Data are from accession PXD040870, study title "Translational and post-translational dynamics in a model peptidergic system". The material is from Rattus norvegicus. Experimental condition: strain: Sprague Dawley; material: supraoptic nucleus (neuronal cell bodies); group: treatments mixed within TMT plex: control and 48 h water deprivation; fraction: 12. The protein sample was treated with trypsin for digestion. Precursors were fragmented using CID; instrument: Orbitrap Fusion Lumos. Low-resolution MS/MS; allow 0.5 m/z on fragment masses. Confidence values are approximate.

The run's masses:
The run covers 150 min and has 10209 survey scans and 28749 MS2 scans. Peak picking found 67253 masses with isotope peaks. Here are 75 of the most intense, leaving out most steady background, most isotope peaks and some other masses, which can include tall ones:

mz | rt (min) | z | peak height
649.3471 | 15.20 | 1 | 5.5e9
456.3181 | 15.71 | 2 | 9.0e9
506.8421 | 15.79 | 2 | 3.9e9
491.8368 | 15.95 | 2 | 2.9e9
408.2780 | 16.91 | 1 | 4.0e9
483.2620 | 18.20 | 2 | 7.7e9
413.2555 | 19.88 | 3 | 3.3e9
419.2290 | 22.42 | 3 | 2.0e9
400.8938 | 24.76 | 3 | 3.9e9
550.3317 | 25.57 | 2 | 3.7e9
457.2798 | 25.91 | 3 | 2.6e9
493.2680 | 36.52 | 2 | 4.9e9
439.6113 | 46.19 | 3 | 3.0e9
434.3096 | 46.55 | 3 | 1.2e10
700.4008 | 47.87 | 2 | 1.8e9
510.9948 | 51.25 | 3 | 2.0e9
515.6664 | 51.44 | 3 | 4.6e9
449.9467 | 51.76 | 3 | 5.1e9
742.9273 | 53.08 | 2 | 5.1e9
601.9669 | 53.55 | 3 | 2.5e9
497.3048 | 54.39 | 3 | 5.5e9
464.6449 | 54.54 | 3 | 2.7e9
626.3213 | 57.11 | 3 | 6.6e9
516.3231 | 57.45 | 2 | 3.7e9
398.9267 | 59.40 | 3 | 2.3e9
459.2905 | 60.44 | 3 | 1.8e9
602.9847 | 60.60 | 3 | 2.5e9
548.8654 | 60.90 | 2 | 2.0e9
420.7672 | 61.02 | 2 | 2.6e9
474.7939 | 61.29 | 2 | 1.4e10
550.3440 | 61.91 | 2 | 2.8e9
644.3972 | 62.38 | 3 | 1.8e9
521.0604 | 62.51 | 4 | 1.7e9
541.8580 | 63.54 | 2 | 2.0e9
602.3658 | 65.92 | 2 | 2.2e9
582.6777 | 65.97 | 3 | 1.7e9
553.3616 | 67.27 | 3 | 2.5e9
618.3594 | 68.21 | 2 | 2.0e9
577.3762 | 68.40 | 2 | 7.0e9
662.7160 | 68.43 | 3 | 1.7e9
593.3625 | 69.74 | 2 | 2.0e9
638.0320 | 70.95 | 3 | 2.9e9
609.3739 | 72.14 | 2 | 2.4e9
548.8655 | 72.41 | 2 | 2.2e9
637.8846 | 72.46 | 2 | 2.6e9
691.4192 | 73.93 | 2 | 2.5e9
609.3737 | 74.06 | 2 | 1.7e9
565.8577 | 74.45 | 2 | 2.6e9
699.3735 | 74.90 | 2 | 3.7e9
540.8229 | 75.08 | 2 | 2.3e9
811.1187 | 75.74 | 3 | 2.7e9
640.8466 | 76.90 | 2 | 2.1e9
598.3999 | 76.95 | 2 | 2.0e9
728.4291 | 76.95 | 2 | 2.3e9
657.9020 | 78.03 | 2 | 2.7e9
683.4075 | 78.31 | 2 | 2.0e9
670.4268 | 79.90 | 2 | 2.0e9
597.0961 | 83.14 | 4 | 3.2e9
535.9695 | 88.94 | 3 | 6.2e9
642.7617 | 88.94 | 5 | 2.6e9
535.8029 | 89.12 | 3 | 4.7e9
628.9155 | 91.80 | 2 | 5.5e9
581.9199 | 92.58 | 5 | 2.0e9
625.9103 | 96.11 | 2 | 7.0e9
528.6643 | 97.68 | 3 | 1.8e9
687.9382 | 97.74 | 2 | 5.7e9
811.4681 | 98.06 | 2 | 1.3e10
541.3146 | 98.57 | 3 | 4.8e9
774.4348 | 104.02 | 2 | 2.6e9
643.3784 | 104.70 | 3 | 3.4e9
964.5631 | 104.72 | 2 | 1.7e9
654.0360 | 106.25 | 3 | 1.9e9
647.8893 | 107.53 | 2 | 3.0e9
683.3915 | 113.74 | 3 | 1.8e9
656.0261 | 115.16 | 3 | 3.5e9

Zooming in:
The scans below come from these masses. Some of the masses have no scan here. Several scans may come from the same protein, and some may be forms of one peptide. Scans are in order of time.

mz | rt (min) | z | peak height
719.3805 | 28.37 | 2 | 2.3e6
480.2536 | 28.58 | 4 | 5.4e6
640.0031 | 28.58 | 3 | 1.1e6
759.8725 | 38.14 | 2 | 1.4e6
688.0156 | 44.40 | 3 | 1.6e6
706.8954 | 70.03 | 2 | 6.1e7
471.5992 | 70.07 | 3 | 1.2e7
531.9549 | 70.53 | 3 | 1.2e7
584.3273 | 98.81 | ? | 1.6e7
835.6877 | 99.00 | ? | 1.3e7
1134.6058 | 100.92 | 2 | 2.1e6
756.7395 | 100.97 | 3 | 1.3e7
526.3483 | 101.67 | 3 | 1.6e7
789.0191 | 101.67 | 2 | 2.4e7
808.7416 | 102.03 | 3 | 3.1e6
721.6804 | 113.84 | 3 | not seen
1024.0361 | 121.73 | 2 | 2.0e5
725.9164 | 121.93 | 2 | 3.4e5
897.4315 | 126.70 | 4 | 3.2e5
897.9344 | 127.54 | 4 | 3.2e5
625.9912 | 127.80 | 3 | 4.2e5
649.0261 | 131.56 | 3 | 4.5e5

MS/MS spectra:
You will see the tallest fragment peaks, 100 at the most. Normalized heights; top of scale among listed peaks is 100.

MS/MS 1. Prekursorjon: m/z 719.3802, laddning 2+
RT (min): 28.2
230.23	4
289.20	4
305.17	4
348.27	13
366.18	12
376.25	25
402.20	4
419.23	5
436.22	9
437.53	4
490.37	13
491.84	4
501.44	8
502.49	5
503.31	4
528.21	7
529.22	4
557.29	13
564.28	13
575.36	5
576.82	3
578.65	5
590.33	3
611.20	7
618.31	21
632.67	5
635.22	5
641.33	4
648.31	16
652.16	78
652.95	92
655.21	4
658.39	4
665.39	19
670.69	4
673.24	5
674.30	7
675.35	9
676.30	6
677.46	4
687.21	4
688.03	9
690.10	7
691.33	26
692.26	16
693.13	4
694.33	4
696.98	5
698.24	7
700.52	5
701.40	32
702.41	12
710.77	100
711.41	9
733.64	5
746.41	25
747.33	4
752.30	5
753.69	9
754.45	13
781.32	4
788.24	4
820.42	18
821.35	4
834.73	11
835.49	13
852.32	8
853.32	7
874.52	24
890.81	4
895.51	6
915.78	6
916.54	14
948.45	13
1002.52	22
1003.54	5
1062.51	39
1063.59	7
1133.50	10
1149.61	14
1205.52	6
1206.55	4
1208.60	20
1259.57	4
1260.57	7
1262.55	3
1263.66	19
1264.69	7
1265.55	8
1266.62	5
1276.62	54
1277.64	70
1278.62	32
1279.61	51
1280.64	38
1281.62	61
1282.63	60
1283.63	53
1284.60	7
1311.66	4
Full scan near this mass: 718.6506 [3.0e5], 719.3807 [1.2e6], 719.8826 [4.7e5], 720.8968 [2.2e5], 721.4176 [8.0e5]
Potential peptides:
1. [+304.2071]-ANQQQQFNR | 0.99
Source protein: Spectrin alpha chain, non-erythrocytic 1 (Sptan1, P16086)
What each peak is: y2 at 289.20, y3 at 436.22, y4 at 564.28, y6 at 820.42, y7 at 948.45, y8 at 1062.51, b1 at 376.25, b2 at 490.37, b3 at 618.31, b4 at 746.41, b5 at 874.52, b6 at 1002.52, b7 at 1149.61, b8 at 1263.66, y3-17 at 419.23, y5-18 at 674.30, y5-17 at 675.35, a1 at 348.27, a3 at 590.33, p-18^2 at 710.77, b4 iso1 at 747.33, y6 iso1 at 821.35, b6 iso1 at 1003.54, y8 iso1 at 1063.59, b8 iso1 at 1264.69

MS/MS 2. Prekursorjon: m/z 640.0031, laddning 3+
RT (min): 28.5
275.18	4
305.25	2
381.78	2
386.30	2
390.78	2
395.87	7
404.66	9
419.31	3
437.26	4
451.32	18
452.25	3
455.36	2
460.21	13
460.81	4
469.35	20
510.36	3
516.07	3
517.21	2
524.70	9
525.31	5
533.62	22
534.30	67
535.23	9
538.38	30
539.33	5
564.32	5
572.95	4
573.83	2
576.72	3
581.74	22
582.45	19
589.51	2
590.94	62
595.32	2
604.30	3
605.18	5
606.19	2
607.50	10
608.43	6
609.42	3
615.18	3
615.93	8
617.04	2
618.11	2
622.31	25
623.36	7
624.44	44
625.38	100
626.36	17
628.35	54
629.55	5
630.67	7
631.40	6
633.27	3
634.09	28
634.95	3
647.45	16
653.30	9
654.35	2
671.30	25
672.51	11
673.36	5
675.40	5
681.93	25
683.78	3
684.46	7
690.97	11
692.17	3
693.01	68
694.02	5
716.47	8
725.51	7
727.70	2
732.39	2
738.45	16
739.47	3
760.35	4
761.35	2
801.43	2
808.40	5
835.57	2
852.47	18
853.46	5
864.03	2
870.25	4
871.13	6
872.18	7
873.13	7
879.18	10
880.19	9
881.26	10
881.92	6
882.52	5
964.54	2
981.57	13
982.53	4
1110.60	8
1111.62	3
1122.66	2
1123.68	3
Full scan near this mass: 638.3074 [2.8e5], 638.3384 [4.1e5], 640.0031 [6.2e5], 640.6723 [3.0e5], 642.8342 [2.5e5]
Potential peptides:
1. [+304.2071]-NN[+0.9840]HHEENISSK[+304.2071] | 0.85
2. [+304.2071]-N[+0.9840]NHHEENISSK[+304.2071] | 0.15
The fragments leave the site open.
Source protein: Spectrin alpha chain, non-erythrocytic 1 (Sptan1, P16086)
What each peak is (top candidate): y1 at 451.32, y2 at 538.38, y3 at 625.38, y4 at 738.45, y5 at 852.47, y6 at 981.57, y7 at 1110.60, y8^2 at 624.44, y9^2 at 693.01, b1 at 419.31, b2 at 534.30, b3 at 671.30, b4 at 808.40, b4^2 at 404.66, b5^2 at 469.35, b6^2 at 533.62, b7^2 at 590.94, b8^2 at 647.45, b9^2 at 690.97, b3-18 at 653.30, b5-18^2 at 460.21, b6-18^2 at 524.70, b7-18^2 at 581.74, b9-18^2 at 681.93, p-18^3 at 634.09, y1 iso1 at 452.25, b2 iso1 at 535.23, y2 iso1 at 539.33, y3 iso1 at 626.36, y4 iso1 at 739.47, y5 iso1 at 853.46, y6 iso1 at 982.53, y7 iso1 at 1111.62

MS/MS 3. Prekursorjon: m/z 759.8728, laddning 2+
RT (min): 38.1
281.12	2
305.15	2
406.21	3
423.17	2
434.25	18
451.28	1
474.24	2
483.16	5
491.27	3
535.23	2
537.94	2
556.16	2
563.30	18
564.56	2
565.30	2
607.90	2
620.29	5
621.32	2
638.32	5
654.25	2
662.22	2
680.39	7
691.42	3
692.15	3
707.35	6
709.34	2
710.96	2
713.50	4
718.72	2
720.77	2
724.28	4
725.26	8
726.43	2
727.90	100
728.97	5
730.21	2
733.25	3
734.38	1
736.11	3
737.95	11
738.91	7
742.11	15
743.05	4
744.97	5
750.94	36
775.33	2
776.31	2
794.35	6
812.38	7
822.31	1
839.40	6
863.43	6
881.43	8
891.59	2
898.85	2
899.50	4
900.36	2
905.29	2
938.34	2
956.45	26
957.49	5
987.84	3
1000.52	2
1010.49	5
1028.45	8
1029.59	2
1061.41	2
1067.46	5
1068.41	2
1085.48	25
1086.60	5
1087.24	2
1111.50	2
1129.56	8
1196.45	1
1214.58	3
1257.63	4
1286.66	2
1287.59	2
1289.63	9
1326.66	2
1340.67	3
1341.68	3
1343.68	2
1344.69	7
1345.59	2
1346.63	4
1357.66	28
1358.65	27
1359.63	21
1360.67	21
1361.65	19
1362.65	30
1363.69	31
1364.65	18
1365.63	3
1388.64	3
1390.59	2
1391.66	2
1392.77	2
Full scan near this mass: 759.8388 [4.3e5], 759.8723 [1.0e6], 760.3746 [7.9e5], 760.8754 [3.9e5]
Potential peptides:
1. [+304.2071]-EEGSSSFTQSR | 0.99
Source protein: Semaphorin-4G (Sema4g, A6JHH1)
What each peak is: y4 at 491.27, y5 at 638.32, y6 at 725.26, y7 at 812.38, y8 at 899.50, y9 at 956.45, y10 at 1085.48, b1 at 434.25, b2 at 563.30, b7 at 1028.45, b8 at 1129.56, b9 at 1257.63, b10 at 1344.69, y10-18 at 1067.46, b5-18 at 776.31, b6-18 at 863.43, b7-18 at 1010.49, a1 at 406.21, p-18^2 at 750.94, y6 iso1 at 726.43, y8 iso1 at 900.36, y9 iso1 at 957.49, b7 iso1 at 1029.59, y10 iso1 at 1086.60, b10 iso1 at 1345.59

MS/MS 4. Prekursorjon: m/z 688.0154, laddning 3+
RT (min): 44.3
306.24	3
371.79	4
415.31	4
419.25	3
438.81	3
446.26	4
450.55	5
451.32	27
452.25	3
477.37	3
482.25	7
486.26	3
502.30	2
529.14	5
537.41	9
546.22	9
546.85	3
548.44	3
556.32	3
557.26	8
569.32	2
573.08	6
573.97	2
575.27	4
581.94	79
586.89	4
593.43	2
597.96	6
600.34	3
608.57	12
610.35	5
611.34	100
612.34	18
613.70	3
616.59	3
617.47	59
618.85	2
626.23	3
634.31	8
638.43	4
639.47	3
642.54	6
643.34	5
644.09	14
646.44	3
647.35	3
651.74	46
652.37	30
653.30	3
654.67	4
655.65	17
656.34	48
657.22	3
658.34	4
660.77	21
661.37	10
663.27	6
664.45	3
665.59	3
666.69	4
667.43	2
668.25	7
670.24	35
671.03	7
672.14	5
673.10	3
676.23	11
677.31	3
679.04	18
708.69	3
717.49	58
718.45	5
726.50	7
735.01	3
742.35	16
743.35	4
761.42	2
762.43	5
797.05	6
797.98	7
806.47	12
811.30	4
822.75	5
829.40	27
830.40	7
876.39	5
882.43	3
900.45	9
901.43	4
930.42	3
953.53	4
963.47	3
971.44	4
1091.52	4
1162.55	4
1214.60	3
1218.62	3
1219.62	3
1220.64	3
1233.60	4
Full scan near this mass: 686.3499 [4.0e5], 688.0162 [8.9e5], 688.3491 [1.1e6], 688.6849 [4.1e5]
Potential peptides:
1. [+304.2071]-NSQQNSQAASMC[+57.0215]K[+304.2071] | 0.99
Source protein: FKBP-associated protein, isoform CRA_a (Glmn, A6KPI8)
What each peak is: y1 at 451.32, y2 at 611.34, y3 at 742.35, y4 at 829.40, y5 at 900.45, y6 at 971.44, y6^2 at 486.26, b1 at 419.25, b3 at 634.31, b4 at 762.43, b5 at 876.39, b6 at 963.47, b7 at 1091.52, b7^2 at 546.22, b8 at 1162.55, b8^2 at 581.94, b9 at 1233.60, b9^2 at 617.47, b10^2 at 660.77, b12^2 at 806.47, y5-18 at 882.43, b7-18^2 at 537.41, b9-18^2 at 608.57, b10-18^2 at 651.74, b11-18^2 at 717.49, y1 iso1 at 452.25, y2 iso1 at 612.34, y3 iso1 at 743.35, y4 iso1 at 830.40, y5 iso1 at 901.43

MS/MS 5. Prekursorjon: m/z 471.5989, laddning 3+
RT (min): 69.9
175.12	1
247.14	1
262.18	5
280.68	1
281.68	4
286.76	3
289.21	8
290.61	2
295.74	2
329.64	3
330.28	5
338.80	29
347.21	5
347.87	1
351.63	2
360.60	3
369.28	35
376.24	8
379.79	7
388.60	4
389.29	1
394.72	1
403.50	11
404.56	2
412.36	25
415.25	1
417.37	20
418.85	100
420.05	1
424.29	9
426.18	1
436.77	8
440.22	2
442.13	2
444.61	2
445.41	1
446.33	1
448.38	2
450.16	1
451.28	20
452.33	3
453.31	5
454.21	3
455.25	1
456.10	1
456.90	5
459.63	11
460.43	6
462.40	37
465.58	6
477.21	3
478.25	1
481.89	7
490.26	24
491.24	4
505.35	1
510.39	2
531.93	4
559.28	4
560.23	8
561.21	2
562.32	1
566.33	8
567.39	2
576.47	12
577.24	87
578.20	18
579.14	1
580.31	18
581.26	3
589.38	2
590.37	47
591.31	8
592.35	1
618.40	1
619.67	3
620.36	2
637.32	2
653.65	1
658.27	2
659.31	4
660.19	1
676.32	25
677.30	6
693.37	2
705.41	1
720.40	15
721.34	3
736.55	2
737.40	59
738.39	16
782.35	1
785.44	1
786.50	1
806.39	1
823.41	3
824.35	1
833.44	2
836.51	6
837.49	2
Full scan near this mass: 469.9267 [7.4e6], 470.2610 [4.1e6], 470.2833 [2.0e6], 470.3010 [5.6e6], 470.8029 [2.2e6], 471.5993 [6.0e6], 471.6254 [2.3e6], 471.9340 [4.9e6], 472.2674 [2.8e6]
Potential peptides:
1. [+304.2071]-ATLFVSNNSR | 0.99
Source protein: Chronophin (Pdxp, Q8VD52)
What each peak is: y2 at 262.18, y4 at 490.26, y5 at 577.24, y5^2 at 289.21, y6 at 676.32, y6^2 at 338.80, y7 at 823.41, y7^2 at 412.36, b2 at 477.21, b3 at 590.37, b4 at 737.40, b4^2 at 369.28, b5 at 836.51, b5^2 at 418.85, b6^2 at 462.40, b8^2 at 576.47, y5-17 at 560.23, b4-17 at 720.40, b2 iso1 at 478.25, y4 iso1 at 491.24, y5-17 iso1 at 561.21, y5 iso1 at 578.20, b3 iso1 at 591.31, y6 iso1 at 677.30, b4-17 iso1 at 721.34, b4 iso1 at 738.39, y7 iso1 at 824.35, b5 iso1 at 837.49

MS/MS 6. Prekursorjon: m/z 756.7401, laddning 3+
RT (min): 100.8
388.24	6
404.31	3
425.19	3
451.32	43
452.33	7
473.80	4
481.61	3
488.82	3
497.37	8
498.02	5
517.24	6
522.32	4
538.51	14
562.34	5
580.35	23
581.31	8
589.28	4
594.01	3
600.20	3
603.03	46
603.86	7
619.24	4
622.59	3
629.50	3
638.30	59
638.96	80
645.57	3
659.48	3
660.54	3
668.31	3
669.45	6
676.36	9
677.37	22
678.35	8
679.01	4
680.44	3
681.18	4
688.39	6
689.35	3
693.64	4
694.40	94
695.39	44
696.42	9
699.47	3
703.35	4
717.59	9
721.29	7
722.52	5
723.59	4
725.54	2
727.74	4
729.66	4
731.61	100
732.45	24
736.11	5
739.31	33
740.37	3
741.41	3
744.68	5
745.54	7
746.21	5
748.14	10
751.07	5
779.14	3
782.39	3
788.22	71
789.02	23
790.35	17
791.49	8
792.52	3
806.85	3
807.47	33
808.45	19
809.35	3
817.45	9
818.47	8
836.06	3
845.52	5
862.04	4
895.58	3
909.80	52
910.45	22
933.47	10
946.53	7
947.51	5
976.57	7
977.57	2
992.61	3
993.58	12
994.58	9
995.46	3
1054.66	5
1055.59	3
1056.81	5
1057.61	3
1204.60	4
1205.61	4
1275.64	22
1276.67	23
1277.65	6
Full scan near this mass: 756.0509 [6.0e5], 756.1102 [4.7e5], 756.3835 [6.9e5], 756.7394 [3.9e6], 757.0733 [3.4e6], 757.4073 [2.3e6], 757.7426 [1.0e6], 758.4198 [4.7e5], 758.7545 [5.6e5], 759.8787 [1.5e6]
Potential peptides:
1. [+304.2071]-VANVEEEEAWINEK[+304.2071] | 0.99
Source protein: Spectrin alpha chain, non-erythrocytic 1 (Sptan1, P16086)
What each peak is: y1 at 451.32, y2 at 580.35, y3 at 694.40, y4 at 807.47, y5 at 993.58, b1 at 404.31, b3 at 589.28, b4 at 688.39, b5 at 817.45, b6 at 946.53, b7^2 at 538.51, b8 at 1204.60, b8^2 at 603.03, b9 at 1275.64, b9^2 at 638.30, b10^2 at 731.61, b11^2 at 788.22, b13^2 at 909.80, y2-18 at 562.34, y3-18 at 676.36, y3-17 at 677.37, y5-17 at 976.57, y9-18^2 at 717.59, y1 iso1 at 452.33, y2 iso1 at 581.31, y3-17 iso1 at 678.35, b4 iso1 at 689.35, y3 iso1 at 695.39, y4 iso1 at 808.45, b6 iso1 at 947.51, y5-17 iso1 at 977.57, y5 iso1 at 994.58

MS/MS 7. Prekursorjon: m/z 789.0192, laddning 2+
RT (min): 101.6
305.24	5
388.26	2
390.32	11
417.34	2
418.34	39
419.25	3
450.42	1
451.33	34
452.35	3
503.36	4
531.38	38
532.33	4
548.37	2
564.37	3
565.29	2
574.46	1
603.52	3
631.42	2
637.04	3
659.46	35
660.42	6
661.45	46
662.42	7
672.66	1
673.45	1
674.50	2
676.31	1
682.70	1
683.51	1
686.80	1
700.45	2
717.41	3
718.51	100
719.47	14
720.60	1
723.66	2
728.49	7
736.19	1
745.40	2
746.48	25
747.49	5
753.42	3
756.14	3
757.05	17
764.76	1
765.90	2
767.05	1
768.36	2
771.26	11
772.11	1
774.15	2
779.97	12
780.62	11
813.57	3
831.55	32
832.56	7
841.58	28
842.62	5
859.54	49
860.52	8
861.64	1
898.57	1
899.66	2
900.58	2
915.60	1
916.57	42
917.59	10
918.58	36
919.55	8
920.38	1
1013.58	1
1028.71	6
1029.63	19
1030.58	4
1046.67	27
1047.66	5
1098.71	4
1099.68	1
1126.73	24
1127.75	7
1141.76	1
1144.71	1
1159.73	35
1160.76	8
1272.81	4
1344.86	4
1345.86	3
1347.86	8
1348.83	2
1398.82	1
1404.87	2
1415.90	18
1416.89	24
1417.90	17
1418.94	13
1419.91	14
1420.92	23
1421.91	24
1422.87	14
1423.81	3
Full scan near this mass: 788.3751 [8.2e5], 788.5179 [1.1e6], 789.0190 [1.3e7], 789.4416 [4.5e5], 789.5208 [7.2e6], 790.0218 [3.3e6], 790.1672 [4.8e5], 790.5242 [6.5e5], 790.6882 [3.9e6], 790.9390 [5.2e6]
Potential peptides:
1. [+304.2071]-LIQSLGPLK[+304.2071] | 0.99
Source protein: inositol-1,4-bisphosphate 1-phosphatase (Inpp1, A0ABK0LV86)
What each peak is: y1 at 451.33, y2 at 564.37, y3 at 661.45, y4 at 718.51, y5 at 831.55, y6 at 918.58, y7 at 1046.67, y8 at 1159.73, b1 at 418.34, b2 at 531.38, b3 at 659.46, b4 at 746.48, b5 at 859.54, b6 at 916.57, b8 at 1126.73, y4-18 at 700.45, y5-18 at 813.57, y6-18 at 900.58, y7-18 at 1028.71, y7-17 at 1029.63, b4-18 at 728.49, b5-18 at 841.58, a1 at 390.32, a2 at 503.36, a3 at 631.42, a8 at 1098.71, p-18^2 at 779.97, b1 iso1 at 419.25, y1 iso1 at 452.35, b2 iso1 at 532.33, b3 iso1 at 660.42, y3 iso1 at 662.42, y4 iso1 at 719.47, b4 iso1 at 747.49, y5 iso1 at 832.56, b5 iso1 at 860.52, b6 iso1 at 917.59, y6 iso1 at 919.55, y7-17 iso1 at 1030.58, y7 iso1 at 1047.66, b8 iso1 at 1127.75, y8 iso1 at 1160.76

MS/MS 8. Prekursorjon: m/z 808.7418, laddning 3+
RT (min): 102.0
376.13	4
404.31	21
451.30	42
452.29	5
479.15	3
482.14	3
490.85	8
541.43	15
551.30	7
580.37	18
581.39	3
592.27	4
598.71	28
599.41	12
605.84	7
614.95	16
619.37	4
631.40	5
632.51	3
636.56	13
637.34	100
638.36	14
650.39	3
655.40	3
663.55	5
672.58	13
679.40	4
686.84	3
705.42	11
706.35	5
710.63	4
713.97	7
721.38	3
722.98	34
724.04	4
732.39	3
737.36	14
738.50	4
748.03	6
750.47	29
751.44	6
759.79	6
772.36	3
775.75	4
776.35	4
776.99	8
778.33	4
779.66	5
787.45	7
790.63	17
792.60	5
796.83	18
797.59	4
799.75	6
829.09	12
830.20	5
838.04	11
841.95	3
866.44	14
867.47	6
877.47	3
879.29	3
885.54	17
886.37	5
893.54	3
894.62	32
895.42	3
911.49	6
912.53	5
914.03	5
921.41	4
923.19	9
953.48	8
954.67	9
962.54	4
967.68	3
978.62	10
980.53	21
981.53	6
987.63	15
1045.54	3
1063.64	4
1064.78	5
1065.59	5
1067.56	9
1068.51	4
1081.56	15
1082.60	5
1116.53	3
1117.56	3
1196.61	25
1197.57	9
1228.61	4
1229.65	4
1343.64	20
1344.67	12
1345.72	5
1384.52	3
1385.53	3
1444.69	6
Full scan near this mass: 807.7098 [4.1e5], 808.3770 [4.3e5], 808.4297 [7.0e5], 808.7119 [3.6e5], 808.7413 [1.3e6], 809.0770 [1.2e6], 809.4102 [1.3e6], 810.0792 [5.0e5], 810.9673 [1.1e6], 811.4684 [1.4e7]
Potential peptides:
1. [+304.2071]-VFGEESNEFTN[+0.9840]DLGEK[+304.2071] | 0.95
Source protein: inositol-1,4-bisphosphate 1-phosphatase (Inpp1, A0ABK0LV86)
What each peak is: y1 at 451.30, y2 at 580.37, y3 at 637.34, y4 at 750.47, y6 at 980.53, y7 at 1081.56, y7^2 at 541.43, y8 at 1228.61, y8^2 at 614.95, y9^2 at 679.40, b1 at 404.31, b2 at 551.30, b4 at 737.36, b5 at 866.44, b6 at 953.48, b7 at 1067.56, b8 at 1196.61, b8^2 at 598.71, b9 at 1343.64, b9^2 at 672.58, b10 at 1444.69, b10^2 at 722.98, b12^2 at 838.04, b13^2 at 894.62, b14^2 at 923.19, b15^2 at 987.63, y3-18 at 619.37, y6-18 at 962.54, b12-18^2 at 829.09, b13-18^2 at 885.54, b15-18^2 at 978.62, y1 iso1 at 452.29, y2 iso1 at 581.39, y3 iso1 at 638.36, b4 iso1 at 738.50, y4 iso1 at 751.44, b5 iso1 at 867.47, y6 iso1 at 981.53, b7 iso1 at 1068.51, y7 iso1 at 1082.60, b8 iso1 at 1197.57, b9 iso1 at 1344.67

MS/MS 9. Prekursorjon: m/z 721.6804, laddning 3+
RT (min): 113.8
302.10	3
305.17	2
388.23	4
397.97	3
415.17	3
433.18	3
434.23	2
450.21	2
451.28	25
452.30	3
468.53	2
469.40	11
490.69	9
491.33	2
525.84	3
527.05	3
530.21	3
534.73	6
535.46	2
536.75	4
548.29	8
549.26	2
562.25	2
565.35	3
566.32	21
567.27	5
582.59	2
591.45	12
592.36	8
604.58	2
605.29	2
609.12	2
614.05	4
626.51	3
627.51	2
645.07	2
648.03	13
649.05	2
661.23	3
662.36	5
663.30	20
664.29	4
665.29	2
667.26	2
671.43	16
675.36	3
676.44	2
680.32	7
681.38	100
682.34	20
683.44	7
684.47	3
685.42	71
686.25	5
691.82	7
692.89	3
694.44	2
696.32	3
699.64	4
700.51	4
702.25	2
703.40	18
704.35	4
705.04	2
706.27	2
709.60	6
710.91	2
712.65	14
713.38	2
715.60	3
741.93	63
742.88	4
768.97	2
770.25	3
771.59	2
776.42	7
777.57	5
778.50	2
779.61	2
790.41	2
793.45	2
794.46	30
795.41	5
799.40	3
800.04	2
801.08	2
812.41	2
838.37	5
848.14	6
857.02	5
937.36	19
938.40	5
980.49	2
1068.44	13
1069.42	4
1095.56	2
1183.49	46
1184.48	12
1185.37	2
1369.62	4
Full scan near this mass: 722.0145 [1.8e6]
Potential peptides:
1. [+304.2071]-EC[+57.0215]EDVMDWIN[+0.9840]DK[+304.2071] | 0.98
Source protein: Spectrin alpha chain, non-erythrocytic 1 (Sptan1, P16086)
What each peak is: y1 at 451.28, y2 at 566.32, y3 at 681.38, y4 at 794.46, y5 at 980.49, y5^2 at 490.69, y6 at 1095.56, b4 at 838.37, b5 at 937.36, b5^2 at 469.40, b6 at 1068.44, b6^2 at 534.73, b7 at 1183.49, b8 at 1369.62, b8^2 at 685.42, b9^2 at 741.93, b10^2 at 799.40, y8^2 or y3-18 at 663.30, y1 iso1 at 452.30, y2 iso1 at 567.27, y3 iso1 at 682.34, y4 iso1 at 795.41, b5 iso1 at 938.40, b6 iso1 at 1069.42, b7 iso1 at 1184.48

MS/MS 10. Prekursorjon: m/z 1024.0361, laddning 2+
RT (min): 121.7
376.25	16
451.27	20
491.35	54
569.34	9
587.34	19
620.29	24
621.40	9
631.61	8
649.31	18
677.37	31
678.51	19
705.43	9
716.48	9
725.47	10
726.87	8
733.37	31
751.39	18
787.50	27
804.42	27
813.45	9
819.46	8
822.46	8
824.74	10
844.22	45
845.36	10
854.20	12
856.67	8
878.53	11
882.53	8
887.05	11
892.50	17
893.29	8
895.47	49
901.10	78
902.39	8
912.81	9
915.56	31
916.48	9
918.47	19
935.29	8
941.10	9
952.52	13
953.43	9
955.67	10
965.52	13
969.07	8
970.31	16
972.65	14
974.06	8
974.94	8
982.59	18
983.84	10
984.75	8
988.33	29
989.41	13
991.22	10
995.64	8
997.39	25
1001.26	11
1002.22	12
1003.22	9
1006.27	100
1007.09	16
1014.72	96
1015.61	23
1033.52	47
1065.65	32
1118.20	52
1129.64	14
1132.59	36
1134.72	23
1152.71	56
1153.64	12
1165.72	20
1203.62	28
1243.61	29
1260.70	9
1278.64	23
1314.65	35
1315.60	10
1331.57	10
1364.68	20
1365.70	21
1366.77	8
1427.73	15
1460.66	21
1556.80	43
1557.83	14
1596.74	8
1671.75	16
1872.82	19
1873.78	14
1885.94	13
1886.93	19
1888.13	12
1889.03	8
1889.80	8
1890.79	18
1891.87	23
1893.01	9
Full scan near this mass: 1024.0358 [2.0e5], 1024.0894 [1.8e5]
Potential peptides:
1. [+304.2071]-ADELANDVAGAEALLDR | 0.99
Source protein: Spectrin alpha chain, non-erythrocytic 1 (Sptan1, P16086)
What each peak is: y5 at 587.34, y6 at 716.48, y7 at 787.50, y9 at 915.56, y11 at 1129.64, y12 at 1243.61, y13 at 1314.65, y14 at 1427.73, y15 at 1556.80, y16 at 1671.75, b1 at 376.25, b2 at 491.35, b3 at 620.29, b4 at 733.37, b5 at 804.42, b6 at 918.47, b7 at 1033.52, b8 at 1132.59, b9 at 1203.62, b10 at 1260.70, b11 at 1331.57, b12 at 1460.66, b16 at 1872.82, y5-18 at 569.34, a4 at 705.43, b3 iso1 at 621.40, y9 iso1 at 916.48, y13 iso1 at 1315.60, y15 iso1 at 1557.83, b16 iso1 at 1873.78

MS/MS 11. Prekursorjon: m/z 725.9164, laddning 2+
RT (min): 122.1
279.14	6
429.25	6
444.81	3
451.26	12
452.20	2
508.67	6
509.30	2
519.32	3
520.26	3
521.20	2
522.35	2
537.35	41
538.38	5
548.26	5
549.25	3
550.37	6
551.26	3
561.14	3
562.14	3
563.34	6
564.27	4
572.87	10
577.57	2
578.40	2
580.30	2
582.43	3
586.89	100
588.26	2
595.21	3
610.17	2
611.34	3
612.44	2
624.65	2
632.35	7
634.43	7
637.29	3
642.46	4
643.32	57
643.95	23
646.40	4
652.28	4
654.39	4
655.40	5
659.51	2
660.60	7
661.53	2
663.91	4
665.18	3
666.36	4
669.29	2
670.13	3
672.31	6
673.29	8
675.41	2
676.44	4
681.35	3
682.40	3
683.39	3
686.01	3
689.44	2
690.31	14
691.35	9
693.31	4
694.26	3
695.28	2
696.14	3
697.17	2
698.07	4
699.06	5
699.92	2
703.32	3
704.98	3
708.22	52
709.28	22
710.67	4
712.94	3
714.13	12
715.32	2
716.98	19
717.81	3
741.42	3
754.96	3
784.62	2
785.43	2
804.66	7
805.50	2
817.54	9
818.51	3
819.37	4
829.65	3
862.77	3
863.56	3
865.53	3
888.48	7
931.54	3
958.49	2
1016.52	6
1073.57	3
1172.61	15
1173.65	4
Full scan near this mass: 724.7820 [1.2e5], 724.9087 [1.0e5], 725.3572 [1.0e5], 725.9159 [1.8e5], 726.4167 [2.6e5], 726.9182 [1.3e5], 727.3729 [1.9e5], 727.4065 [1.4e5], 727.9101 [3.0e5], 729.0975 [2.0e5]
Potential peptides:
1. [+304.2071]-DVLGQAQGVLF | 0.90
Source protein: Chronophin (Pdxp, Q8VD52)
What each peak is: y2 at 279.14, y5 at 563.34, y6 at 634.43, y8 at 819.37, b2 at 519.32, b3 at 632.35, b4 at 689.44, b5 at 817.54, b6 at 888.48, b7 at 1016.52, b8 at 1073.57, b9 at 1172.61, p-18^2 at 716.98, b5 iso1 at 818.51, b9 iso1 at 1173.65

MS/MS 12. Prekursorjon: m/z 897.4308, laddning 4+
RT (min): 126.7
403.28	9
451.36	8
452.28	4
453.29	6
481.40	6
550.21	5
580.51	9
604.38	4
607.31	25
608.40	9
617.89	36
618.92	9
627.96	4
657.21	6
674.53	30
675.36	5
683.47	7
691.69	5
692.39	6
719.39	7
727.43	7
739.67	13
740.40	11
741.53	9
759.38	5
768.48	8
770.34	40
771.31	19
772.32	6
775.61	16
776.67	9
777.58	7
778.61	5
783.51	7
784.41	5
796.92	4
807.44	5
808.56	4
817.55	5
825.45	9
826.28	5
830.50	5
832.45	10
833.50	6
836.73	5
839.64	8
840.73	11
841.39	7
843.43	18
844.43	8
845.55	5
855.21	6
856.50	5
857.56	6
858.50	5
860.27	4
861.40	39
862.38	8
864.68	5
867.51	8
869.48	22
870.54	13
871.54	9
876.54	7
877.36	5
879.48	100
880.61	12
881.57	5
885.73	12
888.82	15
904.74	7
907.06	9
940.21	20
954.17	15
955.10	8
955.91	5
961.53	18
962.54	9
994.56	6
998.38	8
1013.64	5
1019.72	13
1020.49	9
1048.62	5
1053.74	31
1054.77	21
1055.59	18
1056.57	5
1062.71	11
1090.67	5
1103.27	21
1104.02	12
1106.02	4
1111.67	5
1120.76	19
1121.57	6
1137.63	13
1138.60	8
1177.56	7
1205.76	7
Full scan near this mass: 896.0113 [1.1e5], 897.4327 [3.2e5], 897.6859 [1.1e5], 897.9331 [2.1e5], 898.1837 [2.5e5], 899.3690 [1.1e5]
Potential peptides:
1. [+304.2071]-VAEDLESEGLMAEEVQAVQQQEVYGM[+15.9949]MPR | 0.70
2. [+304.2071]-VAEDLESEGLMAEEVQAVQQQEVYGMM[+15.9949]PR | 0.30
The fragments leave the site open.
Source protein: Spectrin alpha chain, non-erythrocytic 1 (Sptan1, P16086)
What each peak is (top candidate): y3 at 403.28, y4 at 550.21, y5 at 607.31, y6 at 770.34, y7 at 869.48, y8 at 998.38, y17^2 at 1019.72, y19^2 at 1120.76, y21^2 at 1205.76, b3 at 604.38, b4 at 719.39, b5 at 832.45, b6 at 961.53, b7 at 1048.62, b8 at 1177.56, b9^2 at 617.89, b10^2 at 674.53, b15^2 at 954.17, b17^2 at 1053.74, b18^2 at 1103.27, y5 iso1 at 608.40, y6 iso1 at 771.31, b5 iso1 at 833.50, y7 iso1 at 870.54, b6 iso1 at 962.54

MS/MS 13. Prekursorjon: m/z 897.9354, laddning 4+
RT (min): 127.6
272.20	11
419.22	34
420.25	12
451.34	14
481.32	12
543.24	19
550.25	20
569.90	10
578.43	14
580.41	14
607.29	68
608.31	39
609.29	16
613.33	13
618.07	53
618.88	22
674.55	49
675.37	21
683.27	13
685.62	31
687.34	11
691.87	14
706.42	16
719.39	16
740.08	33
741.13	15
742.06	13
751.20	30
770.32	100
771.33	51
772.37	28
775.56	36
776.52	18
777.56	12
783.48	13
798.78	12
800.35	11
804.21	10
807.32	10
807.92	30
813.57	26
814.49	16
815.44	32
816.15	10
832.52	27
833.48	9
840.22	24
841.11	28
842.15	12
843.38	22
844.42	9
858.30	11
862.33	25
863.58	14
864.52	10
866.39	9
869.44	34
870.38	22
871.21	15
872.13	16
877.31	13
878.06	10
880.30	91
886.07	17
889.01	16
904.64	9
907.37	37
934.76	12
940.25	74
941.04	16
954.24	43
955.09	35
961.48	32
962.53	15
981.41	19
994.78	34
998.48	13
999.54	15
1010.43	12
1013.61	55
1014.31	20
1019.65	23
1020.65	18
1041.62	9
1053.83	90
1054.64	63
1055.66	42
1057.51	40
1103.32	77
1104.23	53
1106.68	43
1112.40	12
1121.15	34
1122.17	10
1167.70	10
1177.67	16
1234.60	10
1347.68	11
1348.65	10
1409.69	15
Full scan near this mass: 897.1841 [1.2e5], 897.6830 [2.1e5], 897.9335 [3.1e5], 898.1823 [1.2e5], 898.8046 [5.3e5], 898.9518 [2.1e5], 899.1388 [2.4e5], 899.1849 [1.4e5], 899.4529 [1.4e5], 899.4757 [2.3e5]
Potential peptides:
1. [+304.2071]-VAEDLESEGLMAEEVQAVQQQEVYGMM[+15.9949]PR picked at isotope +2 | 0.80
2. [+304.2071]-VAEDLESEGLMAEEVQAVQQQEVYGM[+15.9949]MPR picked at isotope +2 | 0.15
The fragments leave the site open.
Source protein: Spectrin alpha chain, non-erythrocytic 1 (Sptan1, P16086)
What each peak is (top candidate): y2 at 272.20, y3 at 419.22, y4 at 550.25, y5 at 607.29, y6 at 770.32, y7 at 869.44, y8 at 998.48, y14^2 at 841.11, y17^2 at 1019.65, b4 at 719.39, b5 at 832.52, b6 at 961.48, b8 at 1177.67, b9 at 1234.60, b10 at 1347.68, b14^2 at 904.64, b15^2 at 954.24, b17^2 at 1053.83, b18^2 at 1103.32, y8-17 at 981.41, y3 iso1 at 420.25, y6 iso1 at 771.33, b5 iso1 at 833.48, y7 iso1 at 870.38, b6 iso1 at 962.53, b10 iso1 at 1348.65

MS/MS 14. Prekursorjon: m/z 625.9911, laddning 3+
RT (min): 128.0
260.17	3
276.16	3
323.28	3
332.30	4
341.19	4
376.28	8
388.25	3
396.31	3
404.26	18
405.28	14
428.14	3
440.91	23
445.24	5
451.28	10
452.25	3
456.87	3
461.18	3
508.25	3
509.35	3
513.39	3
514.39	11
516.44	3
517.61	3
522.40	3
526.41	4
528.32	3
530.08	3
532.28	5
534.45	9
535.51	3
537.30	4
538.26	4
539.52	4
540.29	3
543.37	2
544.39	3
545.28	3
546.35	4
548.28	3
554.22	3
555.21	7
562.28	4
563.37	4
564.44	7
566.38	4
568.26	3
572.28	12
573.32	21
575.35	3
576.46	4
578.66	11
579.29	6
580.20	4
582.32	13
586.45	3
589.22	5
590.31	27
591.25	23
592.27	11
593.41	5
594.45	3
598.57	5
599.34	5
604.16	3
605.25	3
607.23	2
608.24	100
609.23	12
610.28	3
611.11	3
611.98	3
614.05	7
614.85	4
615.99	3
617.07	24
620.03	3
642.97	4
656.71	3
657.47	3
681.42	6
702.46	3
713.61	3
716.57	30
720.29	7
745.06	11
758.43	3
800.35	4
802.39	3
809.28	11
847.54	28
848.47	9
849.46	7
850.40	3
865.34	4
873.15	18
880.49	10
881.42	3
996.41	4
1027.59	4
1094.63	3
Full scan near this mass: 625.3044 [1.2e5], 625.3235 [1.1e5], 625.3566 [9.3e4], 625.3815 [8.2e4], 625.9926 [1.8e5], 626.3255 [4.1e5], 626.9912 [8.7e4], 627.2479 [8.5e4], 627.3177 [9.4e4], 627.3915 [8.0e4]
Potential peptides:
1. [+304.2071]-AGTFQAFEQFGQQL | 0.90
Source protein: Spectrin alpha chain, non-erythrocytic 1 (Sptan1, P16086)
What each peak is: y2 at 260.17, y3 at 388.25, y4 at 445.24, y5 at 592.27, y6 at 720.29, y8 at 996.41, b1 at 376.28, b4 at 681.42, b6 at 880.49, b6^2 at 440.91, b7 at 1027.59, b7^2 at 514.39, b8^2 at 578.66, b10^2 at 716.57, b11^2 at 745.06, b13^2 at 873.15, b12^2 or b5 at 809.28, y5 iso1 at 593.41, b6 iso1 at 881.42

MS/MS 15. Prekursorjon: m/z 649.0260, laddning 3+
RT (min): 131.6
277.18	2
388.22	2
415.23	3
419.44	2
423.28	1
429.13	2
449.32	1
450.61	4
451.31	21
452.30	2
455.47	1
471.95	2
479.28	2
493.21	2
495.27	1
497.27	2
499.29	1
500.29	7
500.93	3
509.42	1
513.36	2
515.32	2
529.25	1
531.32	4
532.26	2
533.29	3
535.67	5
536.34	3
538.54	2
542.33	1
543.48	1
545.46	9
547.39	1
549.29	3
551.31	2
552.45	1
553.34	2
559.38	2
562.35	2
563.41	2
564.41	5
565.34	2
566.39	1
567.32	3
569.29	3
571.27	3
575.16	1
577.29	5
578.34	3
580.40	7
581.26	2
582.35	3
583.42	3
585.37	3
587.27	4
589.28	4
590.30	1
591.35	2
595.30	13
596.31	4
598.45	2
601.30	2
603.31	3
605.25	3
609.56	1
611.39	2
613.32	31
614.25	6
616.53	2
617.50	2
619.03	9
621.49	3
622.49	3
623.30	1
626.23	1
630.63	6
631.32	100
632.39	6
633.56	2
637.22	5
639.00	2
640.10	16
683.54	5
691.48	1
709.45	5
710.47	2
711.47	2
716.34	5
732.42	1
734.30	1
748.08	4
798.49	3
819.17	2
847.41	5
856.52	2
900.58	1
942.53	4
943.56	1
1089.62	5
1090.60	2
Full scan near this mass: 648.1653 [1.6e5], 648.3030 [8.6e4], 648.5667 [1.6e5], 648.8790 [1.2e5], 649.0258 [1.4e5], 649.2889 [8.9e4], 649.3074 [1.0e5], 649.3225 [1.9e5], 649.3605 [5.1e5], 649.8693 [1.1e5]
Potential peptides:
1. [+304.2071]-FVLDYFFEEK[+304.2071] | 0.85
What each peak is: y1 at 451.31, y2 at 580.40, y3 at 709.45, b2 at 551.31, b5 at 942.53, b6 at 1089.62, b6^2 at 545.46, b7^2 at 619.03, y2 iso1 at 581.26, y3 iso1 at 710.47, b5 iso1 at 943.56, b6 iso1 at 1090.60

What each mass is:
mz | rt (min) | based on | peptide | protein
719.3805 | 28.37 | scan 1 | [+304.2071]-ANQQQQFNR | Sptan1
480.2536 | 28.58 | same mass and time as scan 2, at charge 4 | [+304.2071]-NN[+0.9840]HHEENISSK[+304.2071] (site uncertain) | Sptan1
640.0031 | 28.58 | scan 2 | [+304.2071]-NN[+0.9840]HHEENISSK[+304.2071] (site uncertain) | Sptan1
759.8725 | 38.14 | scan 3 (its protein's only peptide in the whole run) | [+304.2071]-EEGSSSFTQSR | Sema4g (rests on one peptide)
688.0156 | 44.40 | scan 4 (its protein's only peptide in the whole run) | [+304.2071]-NSQQNSQAASMC[+57.0215]K[+304.2071] | Glmn (rests on one peptide)
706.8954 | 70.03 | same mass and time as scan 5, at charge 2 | [+304.2071]-ATLFVSNNSR | Pdxp
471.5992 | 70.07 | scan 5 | [+304.2071]-ATLFVSNNSR | Pdxp
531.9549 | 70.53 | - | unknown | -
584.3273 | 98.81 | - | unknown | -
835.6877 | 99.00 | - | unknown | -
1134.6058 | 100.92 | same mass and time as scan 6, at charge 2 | [+304.2071]-VANVEEEEAWINEK[+304.2071] | Sptan1
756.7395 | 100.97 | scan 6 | [+304.2071]-VANVEEEEAWINEK[+304.2071] | Sptan1
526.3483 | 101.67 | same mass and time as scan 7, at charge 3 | [+304.2071]-LIQSLGPLK[+304.2071] | Inpp1
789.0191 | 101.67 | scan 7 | [+304.2071]-LIQSLGPLK[+304.2071] | Inpp1
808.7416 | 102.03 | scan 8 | [+304.2071]-VFGEESNEFTN[+0.9840]DLGEK[+304.2071] | Inpp1
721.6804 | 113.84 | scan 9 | [+304.2071]-EC[+57.0215]EDVMDWIN[+0.9840]DK[+304.2071] | Sptan1
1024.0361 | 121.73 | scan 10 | [+304.2071]-ADELANDVAGAEALLDR | Sptan1
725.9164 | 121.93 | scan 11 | [+304.2071]-DVLGQAQGVLF | Pdxp
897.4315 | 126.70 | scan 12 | [+304.2071]-VAEDLESEGLMAEEVQAVQQQEVYGM[+15.9949]MPR (site uncertain) | Sptan1
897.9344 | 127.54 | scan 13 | [+304.2071]-VAEDLESEGLMAEEVQAVQQQEVYGMM[+15.9949]PR picked at isotope +2 (site uncertain) | Sptan1
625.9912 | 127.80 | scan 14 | [+304.2071]-AGTFQAFEQFGQQL | Sptan1
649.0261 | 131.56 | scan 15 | [+304.2071]-FVLDYFFEEK[+304.2071] | -

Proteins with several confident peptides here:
- Scans 1, 2, 6, 9, 10, 12, 13 and 14: 7 peptides of Spectrin alpha chain, non-erythrocytic 1 (Sptan1, P16086). These scans cover residues 157-168, 386-402, 677-685, 1153-1181, 1392-1405, 1876-1889 and 1940-1950 of its 2472 residues.
- Scans 5 and 11: 2 peptides of Chronophin (Pdxp, Q8VD52). These scans cover residues 14-24 and 53-62 of its 309 residues.
- Scans 7 and 8: 2 peptides of inositol-1,4-bisphosphate 1-phosphatase (Inpp1, A0ABK0LV86). These scans cover residues 123-138 and 432-440 of its 443 residues.